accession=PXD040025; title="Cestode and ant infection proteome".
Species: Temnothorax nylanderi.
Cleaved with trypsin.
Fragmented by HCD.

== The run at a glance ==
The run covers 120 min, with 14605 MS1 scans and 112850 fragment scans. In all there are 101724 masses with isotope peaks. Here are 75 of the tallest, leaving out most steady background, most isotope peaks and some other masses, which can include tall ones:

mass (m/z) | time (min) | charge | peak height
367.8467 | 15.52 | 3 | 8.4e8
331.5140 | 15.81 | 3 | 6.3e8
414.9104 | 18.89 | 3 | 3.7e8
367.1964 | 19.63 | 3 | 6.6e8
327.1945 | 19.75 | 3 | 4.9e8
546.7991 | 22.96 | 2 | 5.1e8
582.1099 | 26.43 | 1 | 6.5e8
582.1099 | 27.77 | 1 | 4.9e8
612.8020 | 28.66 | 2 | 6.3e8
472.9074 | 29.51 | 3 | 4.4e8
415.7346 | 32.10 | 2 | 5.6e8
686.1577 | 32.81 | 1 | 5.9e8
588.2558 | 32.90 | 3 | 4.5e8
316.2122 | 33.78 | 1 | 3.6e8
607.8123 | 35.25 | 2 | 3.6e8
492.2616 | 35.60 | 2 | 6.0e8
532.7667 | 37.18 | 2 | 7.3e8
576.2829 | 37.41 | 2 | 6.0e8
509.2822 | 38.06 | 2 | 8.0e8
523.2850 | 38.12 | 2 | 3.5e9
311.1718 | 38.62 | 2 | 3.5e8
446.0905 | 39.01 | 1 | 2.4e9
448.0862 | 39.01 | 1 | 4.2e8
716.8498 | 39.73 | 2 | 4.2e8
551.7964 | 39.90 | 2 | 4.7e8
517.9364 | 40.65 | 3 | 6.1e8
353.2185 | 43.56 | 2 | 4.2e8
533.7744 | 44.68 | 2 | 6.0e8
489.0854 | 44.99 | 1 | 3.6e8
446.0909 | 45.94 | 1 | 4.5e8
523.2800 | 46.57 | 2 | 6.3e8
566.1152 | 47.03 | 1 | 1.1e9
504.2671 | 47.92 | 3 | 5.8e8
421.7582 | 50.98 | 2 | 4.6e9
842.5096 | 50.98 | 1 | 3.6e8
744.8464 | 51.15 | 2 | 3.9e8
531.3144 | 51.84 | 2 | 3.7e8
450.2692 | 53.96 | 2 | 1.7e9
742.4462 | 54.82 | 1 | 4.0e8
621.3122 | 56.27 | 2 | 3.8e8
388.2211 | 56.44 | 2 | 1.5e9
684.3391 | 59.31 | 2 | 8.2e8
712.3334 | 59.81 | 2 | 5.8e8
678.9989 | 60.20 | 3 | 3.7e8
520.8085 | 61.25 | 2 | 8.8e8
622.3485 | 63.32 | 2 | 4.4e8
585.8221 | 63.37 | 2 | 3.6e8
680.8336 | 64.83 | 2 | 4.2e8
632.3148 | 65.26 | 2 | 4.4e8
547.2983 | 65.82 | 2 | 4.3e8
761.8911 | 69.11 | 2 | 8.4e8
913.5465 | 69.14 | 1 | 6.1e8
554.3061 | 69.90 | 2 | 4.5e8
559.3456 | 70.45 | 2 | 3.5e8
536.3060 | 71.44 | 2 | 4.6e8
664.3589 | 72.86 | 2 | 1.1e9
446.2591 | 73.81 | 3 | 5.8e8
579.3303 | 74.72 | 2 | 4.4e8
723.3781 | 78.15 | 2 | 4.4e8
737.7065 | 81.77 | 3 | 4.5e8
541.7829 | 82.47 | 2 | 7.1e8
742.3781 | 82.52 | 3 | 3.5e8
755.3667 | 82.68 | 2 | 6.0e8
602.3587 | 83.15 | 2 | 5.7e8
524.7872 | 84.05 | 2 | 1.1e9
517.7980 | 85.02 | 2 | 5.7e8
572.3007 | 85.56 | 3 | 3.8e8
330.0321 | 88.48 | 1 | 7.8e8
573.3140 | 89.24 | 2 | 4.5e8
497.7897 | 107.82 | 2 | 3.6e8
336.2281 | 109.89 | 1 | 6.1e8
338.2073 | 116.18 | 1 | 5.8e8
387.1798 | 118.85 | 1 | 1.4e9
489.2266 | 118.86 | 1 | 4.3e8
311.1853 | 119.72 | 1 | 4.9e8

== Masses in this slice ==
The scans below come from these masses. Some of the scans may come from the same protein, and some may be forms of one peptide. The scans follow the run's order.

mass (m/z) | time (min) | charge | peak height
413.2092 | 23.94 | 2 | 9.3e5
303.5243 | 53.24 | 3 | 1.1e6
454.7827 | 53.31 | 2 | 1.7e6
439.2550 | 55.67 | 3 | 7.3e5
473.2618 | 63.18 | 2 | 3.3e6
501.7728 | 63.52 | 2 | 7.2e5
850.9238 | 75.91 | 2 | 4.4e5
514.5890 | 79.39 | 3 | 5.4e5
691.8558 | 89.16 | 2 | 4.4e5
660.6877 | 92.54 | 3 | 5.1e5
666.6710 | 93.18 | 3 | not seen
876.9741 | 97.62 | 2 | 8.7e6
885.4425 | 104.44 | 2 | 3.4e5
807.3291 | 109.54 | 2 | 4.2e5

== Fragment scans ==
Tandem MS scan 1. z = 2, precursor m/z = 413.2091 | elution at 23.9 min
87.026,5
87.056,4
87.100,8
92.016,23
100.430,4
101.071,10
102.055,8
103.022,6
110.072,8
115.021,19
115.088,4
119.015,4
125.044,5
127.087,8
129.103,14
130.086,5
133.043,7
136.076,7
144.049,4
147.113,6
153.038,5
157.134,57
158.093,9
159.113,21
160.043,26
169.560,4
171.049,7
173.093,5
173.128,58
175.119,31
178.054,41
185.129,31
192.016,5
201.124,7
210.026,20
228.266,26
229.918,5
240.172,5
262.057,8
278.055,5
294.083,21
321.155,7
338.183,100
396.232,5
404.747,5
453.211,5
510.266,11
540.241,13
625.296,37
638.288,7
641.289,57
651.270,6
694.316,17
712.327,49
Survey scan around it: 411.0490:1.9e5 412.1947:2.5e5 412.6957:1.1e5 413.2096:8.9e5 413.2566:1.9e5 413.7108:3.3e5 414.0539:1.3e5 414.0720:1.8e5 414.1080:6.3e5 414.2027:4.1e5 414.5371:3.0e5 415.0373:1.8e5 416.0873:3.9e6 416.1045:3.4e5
Best hit: IATSDYR
Conf.: high
Explained peaks: y1 (175.119), y2 (338.183), y3 (453.211), y4 (540.241), y5 (641.289), y6 (712.327), b2 (185.129), y1-NH3 (158.093), y2-NH3 (321.155), y6-H2O (694.316), a2 (157.134), int. AT (173.093), immonium Y (136.076)

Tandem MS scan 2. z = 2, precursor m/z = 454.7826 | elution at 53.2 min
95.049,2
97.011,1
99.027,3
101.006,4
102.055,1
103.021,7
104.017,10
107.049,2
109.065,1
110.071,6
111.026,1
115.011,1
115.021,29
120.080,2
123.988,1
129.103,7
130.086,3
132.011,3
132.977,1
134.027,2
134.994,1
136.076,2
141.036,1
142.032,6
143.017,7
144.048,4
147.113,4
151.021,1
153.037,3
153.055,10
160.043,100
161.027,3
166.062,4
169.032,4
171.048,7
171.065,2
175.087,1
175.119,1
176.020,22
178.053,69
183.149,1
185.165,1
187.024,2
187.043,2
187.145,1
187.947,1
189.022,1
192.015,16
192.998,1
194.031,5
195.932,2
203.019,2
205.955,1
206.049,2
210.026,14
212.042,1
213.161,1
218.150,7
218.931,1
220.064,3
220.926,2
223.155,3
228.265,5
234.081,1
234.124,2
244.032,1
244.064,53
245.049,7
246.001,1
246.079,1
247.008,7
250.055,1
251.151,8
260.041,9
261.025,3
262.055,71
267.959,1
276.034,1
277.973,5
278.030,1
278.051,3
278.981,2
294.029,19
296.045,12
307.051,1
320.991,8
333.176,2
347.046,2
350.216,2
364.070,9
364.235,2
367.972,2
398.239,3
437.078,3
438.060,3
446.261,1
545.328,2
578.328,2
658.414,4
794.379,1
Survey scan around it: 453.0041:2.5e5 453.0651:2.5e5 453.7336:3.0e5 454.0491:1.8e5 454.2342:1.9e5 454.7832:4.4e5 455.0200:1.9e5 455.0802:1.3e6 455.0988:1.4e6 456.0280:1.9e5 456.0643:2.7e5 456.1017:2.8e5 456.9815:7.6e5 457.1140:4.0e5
Best hit: IHLVLDAK
Conf.: fairly high
Explained peaks: y1 (147.113), y2 (218.150), y3 (333.176), y4 (446.261), y5 (545.328), y6 (658.414), y7++ (398.239), b2 (251.151), b3 (364.235), y1-H2O (129.103), y1-NH3 (130.086), a2 (223.155), immonium H (110.071)

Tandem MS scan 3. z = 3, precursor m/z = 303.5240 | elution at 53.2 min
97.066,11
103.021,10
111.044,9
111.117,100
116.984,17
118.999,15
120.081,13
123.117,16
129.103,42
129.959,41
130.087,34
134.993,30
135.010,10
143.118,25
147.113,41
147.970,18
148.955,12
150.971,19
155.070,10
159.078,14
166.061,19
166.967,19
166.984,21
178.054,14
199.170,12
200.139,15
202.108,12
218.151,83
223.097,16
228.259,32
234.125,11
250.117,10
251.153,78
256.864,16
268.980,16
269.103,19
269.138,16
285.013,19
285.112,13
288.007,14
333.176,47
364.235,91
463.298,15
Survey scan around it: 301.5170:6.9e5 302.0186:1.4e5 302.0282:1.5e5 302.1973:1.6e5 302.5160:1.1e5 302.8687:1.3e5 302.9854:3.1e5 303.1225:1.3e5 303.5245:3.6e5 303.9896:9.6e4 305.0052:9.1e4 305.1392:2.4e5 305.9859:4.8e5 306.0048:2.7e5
Same neutral mass as scan 2, at another charge and at about the same time. Shared peaks include that scan's b2, b3, y1, y2 and y3.
Best hit: IHLVLDAK
Conf.: high
Explained peaks: y1 (147.113), y2 (218.151), y3 (333.176), b2 (251.153), b3 (364.235), b4 (463.298), y1-H2O (129.103), y1-NH3 (130.087), y2-H2O (200.139)

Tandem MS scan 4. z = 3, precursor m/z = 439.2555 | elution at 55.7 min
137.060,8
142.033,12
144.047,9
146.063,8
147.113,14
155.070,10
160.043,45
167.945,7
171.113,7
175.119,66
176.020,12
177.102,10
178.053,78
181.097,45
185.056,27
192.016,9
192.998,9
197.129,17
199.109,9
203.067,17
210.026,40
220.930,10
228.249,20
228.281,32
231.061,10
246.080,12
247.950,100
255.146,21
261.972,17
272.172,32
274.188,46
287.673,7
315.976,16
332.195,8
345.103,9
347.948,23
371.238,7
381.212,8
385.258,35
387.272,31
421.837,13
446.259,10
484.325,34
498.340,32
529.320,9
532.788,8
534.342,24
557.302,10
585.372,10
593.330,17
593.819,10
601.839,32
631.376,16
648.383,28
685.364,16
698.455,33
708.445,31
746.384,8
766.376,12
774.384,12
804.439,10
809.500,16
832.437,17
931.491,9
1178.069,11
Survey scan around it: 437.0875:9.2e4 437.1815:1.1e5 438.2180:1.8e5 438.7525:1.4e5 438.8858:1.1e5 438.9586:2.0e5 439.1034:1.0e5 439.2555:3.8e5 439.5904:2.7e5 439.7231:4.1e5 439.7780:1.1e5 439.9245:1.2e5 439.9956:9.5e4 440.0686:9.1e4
Best hit: ITRGEQFVIPR
Conf.: high
Explained peaks: y1 (175.119), y2 (272.172), y3 (385.258), y4 (484.325), y10++ (601.839), b3 (371.238), b5 (557.302), b6 (685.364), b7 (832.437), b8 (931.491), y2-NH3 (255.146), y10-NH3++ (593.330), b2-H2O (197.129), a7 (804.439)
Likely also present: DDNFIVR (2+), giving b2 (231.061), y2 (274.188), b3 (345.103), y3 (387.272), y4 (534.342), y5 (648.383)

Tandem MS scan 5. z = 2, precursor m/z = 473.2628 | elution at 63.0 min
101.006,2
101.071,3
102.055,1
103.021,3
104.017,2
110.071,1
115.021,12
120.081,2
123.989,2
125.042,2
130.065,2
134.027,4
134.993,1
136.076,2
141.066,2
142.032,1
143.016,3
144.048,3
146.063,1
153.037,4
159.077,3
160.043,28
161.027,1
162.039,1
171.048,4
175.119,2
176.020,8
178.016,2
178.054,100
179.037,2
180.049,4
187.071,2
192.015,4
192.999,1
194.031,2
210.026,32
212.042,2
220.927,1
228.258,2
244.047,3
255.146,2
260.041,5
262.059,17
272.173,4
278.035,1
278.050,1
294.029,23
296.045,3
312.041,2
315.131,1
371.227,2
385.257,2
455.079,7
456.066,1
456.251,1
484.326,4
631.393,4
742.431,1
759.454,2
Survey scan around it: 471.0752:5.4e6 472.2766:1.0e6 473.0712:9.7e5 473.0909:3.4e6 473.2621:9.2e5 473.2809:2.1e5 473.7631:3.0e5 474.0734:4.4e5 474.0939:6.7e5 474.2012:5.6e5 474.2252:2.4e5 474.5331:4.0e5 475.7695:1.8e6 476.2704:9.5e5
Compared with scan 4, this peptide measures about 370.23 Da lighter. The peaks in common include scan 4's y1, y2, y3 and y4. Shifted by that mass: scan 4's b5 to 187.071 (b2 here), b6 to 315.131 (b3 here).
Best hit: GEQFVIPR
Conf.: fairly high
Explained peaks: y1 (175.119), y2 (272.173), y3 (385.257), y4 (484.326), y5 (631.393), y6 (759.454), b2 (187.071), b3 (315.131), y2-NH3 (255.146), y6-NH3 (742.431), a2 (159.077), immonium Q (101.071), immonium E (102.055), immonium F (120.081)

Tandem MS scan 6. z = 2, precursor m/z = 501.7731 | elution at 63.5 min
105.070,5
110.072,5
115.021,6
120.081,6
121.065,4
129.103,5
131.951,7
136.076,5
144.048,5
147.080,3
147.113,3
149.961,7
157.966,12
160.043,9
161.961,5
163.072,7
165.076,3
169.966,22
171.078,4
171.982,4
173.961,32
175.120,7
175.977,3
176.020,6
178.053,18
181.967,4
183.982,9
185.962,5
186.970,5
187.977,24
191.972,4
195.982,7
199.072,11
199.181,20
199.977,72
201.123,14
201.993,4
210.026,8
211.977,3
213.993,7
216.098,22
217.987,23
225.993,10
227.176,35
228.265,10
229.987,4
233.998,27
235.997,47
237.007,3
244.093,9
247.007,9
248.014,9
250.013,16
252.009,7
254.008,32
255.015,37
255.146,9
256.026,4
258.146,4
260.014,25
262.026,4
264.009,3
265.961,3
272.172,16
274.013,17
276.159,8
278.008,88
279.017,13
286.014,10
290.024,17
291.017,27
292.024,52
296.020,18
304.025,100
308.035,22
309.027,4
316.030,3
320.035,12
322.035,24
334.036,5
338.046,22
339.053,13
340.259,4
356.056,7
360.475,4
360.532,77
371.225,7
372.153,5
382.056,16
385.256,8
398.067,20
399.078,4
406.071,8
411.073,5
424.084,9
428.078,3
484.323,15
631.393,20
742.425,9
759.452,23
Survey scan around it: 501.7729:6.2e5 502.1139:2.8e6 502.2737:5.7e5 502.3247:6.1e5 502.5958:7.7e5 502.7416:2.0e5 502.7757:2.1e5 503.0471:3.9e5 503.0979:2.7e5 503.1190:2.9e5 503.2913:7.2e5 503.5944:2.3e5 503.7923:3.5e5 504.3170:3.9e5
Best hit: (cam)-GEQFVIPR
Conf.: very low
Explained peaks: y1 (175.120), y2 (272.172), y3 (385.256), y4 (484.323), y5 (631.393), y6 (759.452), b2 (244.093), b3 (372.153), y2-NH3 (255.146), y6-NH3 (742.425), a2 (216.098), immonium F (120.081)

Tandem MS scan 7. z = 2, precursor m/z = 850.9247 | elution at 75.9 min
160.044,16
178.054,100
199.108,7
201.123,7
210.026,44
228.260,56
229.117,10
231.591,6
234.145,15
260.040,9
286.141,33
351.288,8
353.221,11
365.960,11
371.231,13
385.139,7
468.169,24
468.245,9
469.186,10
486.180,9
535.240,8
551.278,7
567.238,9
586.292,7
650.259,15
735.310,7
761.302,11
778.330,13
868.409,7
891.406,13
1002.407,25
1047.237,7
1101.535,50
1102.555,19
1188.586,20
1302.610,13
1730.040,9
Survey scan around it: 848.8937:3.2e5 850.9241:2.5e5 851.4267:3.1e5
Best hit: LDGLNSPLIQDEGDSK
Conf.: high
Explained peaks: y2 (234.145), y5 (535.240), y6 (650.259), y7 (778.330), y8 (891.406), y10 (1101.535), y10++ (551.278), y11 (1188.586), y12 (1302.610), b2 (229.117), b3 (286.141), y7-NH3 (761.302), a2 (201.123)

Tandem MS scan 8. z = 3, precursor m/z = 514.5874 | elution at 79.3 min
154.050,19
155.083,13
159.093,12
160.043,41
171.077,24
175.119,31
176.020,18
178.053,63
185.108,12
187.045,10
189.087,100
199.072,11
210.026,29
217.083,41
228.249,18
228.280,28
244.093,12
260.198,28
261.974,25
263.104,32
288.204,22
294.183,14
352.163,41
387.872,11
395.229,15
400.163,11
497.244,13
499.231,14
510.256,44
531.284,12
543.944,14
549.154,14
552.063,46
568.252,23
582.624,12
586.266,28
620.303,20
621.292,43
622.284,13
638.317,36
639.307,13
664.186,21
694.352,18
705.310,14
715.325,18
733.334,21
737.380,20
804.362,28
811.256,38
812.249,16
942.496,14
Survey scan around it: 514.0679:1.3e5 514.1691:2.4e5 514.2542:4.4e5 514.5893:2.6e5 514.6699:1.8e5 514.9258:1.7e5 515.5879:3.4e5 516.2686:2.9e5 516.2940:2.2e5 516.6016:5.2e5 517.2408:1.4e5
Best hit: VDHFSFAVQDTFK selected as M+1
Conf.: high
Explained peaks: y2 (294.183), y3 (395.229), y4 (510.256), y5 (638.317), y6 (737.380), b3 (352.163), b4 (499.231), b5 (586.266), b6 (733.334), b7 (804.362), y5-H2O (620.303), y5-NH3 (621.292), b5-H2O (568.252), b6-H2O (715.325), int. DHF (400.163)

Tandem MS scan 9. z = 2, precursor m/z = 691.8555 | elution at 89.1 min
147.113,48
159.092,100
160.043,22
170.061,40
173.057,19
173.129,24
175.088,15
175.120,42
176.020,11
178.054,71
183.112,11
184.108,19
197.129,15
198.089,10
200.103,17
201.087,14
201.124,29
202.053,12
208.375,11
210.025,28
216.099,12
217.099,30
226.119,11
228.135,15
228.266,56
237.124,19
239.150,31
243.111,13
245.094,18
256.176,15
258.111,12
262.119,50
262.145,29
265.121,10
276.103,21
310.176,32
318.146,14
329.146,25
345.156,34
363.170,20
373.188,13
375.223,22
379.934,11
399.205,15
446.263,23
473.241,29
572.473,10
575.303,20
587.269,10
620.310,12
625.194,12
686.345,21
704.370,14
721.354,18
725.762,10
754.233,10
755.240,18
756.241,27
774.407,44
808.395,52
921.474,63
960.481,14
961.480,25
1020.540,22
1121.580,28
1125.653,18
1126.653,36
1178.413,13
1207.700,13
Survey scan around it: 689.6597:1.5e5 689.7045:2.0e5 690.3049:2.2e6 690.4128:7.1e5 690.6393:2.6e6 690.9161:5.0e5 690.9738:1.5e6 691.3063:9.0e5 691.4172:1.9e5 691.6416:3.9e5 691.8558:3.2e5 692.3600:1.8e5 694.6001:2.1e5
Best hit: FNTVISTFYYK
Conf.: high
Explained peaks: y1 (147.113), y2 (310.176), y3 (473.241), y4 (620.310), y5 (721.354), y6 (808.395), y7 (921.474), y8 (1020.540), y9 (1121.580), b2 (262.119), b3 (363.170), b2-NH3 (245.094), b3-H2O (345.156)

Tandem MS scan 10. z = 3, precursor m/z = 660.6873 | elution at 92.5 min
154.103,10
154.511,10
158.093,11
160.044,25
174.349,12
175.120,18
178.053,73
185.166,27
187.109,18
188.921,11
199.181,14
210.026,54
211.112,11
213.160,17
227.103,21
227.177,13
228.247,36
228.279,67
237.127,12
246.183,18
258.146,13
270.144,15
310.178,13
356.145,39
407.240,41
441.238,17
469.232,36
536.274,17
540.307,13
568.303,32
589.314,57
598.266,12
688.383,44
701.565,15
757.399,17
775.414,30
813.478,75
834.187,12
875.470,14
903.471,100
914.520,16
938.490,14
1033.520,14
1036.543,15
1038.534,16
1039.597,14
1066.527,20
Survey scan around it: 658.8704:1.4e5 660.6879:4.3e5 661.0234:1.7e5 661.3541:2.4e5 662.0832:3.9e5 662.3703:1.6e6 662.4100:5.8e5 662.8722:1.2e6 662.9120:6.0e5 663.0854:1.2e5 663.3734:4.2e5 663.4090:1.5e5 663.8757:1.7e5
Best hit: (cam)-LRFDVSQYTPEEIVVK
Conf.: very low
Explained peaks: y2 (246.183), y7 (813.478), y7++ (407.240), y8 (914.520), b4 (589.314), b5 (688.383), b6 (775.414), b7 (903.471), b8 (1066.527), b6-H2O (757.399), int. PEE (356.145), int. PEEI (469.232), int. PEEIV (568.303)

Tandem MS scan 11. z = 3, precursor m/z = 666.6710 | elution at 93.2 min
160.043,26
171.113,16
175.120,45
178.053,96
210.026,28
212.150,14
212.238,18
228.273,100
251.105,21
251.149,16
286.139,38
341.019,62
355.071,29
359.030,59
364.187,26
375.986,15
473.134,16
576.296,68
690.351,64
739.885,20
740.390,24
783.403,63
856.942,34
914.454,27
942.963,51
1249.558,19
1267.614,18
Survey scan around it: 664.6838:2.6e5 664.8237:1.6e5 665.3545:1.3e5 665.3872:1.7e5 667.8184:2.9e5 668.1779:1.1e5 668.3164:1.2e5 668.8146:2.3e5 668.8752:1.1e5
Best hit: LGDFSVIDTEFSNIRER
Conf.: high
Explained peaks: y1 (175.120), y9++ (576.296), y11++ (690.351), y12++ (739.885), y13++ (783.403), y14++ (856.942), y15++ (914.454), y16++ (942.963), b2 (171.113), b3 (286.139), y12++ 13C (740.390)

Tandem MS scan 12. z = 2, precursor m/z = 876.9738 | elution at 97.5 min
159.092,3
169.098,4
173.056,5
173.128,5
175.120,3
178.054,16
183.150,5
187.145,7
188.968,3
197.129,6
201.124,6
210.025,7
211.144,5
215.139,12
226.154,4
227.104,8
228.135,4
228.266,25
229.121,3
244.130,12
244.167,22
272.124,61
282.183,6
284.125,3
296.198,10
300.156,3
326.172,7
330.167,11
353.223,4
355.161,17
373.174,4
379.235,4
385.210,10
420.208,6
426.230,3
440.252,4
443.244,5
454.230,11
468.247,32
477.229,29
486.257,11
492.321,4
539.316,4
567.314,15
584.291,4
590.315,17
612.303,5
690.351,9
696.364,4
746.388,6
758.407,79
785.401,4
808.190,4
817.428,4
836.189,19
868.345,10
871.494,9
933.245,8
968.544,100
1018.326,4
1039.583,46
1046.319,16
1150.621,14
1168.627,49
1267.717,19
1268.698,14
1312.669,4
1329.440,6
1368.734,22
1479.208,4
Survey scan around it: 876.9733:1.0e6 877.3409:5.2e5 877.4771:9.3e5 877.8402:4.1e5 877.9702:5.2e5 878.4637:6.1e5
Best hit: DGVLTVEAPLPAIGSGEK
Conf.: high
Explained peaks: y4 (420.208), y5 (477.229), y6 (590.315), y8 (758.407), y9 (871.494), y10 (968.544), y11 (1039.583), y12 (1168.627), y14 (1368.734), b2 (173.056), b3 (272.124), b4 (385.210), b5 (486.257), b8 (785.401), y12-H2O (1150.621), b5-H2O (468.247), b6-H2O (567.314), b7-H2O (696.364), a3 (244.130), int. AP (169.098), int. TV-CO (173.128), int. PL-CO (183.150), int. LT-CO (187.145), int. LT-H2O (197.129), int. TV (201.124), int. PL (211.144), int. LT (215.139), int. APL (282.183), int. VEA (300.156), int. TVE (330.167), int. APLP (379.235), int. PLPAI (492.321)

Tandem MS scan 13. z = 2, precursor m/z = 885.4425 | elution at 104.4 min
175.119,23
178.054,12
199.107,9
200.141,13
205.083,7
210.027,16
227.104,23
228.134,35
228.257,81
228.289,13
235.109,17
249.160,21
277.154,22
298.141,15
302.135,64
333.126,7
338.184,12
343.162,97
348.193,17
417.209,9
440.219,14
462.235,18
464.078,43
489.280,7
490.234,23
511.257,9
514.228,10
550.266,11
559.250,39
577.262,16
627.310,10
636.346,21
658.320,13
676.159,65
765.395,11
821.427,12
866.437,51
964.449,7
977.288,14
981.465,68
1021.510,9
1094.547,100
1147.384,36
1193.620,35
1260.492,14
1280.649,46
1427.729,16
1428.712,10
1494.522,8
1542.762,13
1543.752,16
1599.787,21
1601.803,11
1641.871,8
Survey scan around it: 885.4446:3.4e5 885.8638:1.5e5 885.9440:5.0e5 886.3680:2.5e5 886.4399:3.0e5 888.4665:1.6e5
Best hit: (cam)-LGDFSVIDTEFSNIR
Conf.: medium
Explained peaks: y1 (175.119), y4 (489.280), y5 (636.346), y6 (765.395), y7 (866.437), y8 (981.465), y9 (1094.547), y10 (1193.620), y11 (1280.649), y12 (1427.729), y13 (1542.762), b2 (228.134), b3 (343.162), b4 (490.234), b5 (577.262), y8-NH3 (964.449), b5-H2O (559.250), b6-H2O (658.320), a2 (200.141), a4 (462.235), int. FS (235.109)

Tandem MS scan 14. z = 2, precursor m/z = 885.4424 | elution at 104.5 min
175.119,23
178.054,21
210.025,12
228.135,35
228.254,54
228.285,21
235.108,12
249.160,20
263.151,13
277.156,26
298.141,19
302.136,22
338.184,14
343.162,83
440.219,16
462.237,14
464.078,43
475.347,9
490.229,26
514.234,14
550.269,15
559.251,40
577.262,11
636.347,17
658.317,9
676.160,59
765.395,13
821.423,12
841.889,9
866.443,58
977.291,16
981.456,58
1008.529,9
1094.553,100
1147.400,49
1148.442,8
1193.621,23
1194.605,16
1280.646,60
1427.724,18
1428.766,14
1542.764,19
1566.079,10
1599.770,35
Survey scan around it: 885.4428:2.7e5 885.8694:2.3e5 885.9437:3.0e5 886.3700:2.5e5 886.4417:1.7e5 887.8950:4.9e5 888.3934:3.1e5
Best hit: (cam)-LGDFSVIDTEFSNIR
Conf.: fairly high
Explained peaks: y1 (175.119), y5 (636.347), y6 (765.395), y7 (866.443), y8 (981.456), y9 (1094.553), y10 (1193.621), y11 (1280.646), y12 (1427.724), y13 (1542.764), y14 (1599.770), b2 (228.135), b3 (343.162), b4 (490.229), b5 (577.262), b5-H2O (559.251), b6-H2O (658.317), a4 (462.237), int. FS (235.108)

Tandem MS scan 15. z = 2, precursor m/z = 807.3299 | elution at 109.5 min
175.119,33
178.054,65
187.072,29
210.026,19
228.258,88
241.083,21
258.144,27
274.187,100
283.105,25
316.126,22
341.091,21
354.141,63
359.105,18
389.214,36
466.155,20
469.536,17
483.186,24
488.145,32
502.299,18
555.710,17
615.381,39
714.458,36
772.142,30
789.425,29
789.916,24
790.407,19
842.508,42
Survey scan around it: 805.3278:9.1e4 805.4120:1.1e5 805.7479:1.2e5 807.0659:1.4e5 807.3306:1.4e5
Best hit: none found

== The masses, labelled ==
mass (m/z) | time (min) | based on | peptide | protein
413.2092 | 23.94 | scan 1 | IATSDYR | Lysosomal Pro-X carboxypeptidase (A0A6J1RCY0)
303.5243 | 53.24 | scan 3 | IHLVLDAK | Pyrimidodiazepine synthase-like (A0A6J1PKV6)
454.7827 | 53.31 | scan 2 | IHLVLDAK | Pyrimidodiazepine synthase-like (A0A6J1PKV6)
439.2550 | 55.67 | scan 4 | ITRGEQFVIPR | Pyrimidodiazepine synthase-like (A0A6J1PKV6)
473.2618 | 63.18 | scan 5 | GEQFVIPR | Pyrimidodiazepine synthase-like (A0A6J1PKV6)
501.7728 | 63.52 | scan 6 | (cam)-GEQFVIPR (only a guess) | Pyrimidodiazepine synthase-like (A0A6J1PKV6), if the peptide is right
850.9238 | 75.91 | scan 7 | LDGLNSPLIQDEGDSK | Alpha-crystallin A chain isoform X1 (A0A6J1QGP5)
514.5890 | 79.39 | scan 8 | VDHFSFAVQDTFK selected as M+1 | Lysosomal Pro-X carboxypeptidase (A0A6J1RCY0)
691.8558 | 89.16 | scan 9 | FNTVISTFYYK | Pyrimidodiazepine synthase-like (A0A6J1PKV6)
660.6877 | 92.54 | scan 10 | (cam)-LRFDVSQYTPEEIVVK (only a guess) | Alpha-crystallin A chain isoform X1 (A0A6J1QGP5), if the peptide is right
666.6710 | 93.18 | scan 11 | LGDFSVIDTEFSNIRER | Alpha-crystallin A chain isoform X1 (A0A6J1QGP5)
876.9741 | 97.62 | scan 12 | DGVLTVEAPLPAIGSGEK | Alpha-crystallin A chain isoform X1 (A0A6J1QGP5)
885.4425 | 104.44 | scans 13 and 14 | (cam)-LGDFSVIDTEFSNIR | Alpha-crystallin A chain isoform X1 (A0A6J1QGP5)
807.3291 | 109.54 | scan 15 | unassigned | -

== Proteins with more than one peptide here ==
- Scans 1 and 8: 2 peptides of Lysosomal Pro-X carboxypeptidase (LOC112466653, A0A6J1RCY0, Temnothorax curvispinosus). These scans cover residues 62-74 and 225-231 of its 492 residues.
- Scans 2, 3, 4, 5 and 9: 4 peptides of Pyrimidodiazepine synthase-like (LOC112453424, A0A6J1PKV6, Temnothorax curvispinosus). These scans cover residues 34-41, 116-126 and 185-195 of its 244 residues. Scan 6 may belong here too.
- Scans 7, 11, 12 and 14: 4 peptides of Alpha-crystallin A chain isoform X1 (LOC112460519, A0A6J1QGP5, Temnothorax curvispinosus). These scans cover residues 14-30, 123-138 and 204-221 of its 228 residues. Scans 10 and 13 may belong here too.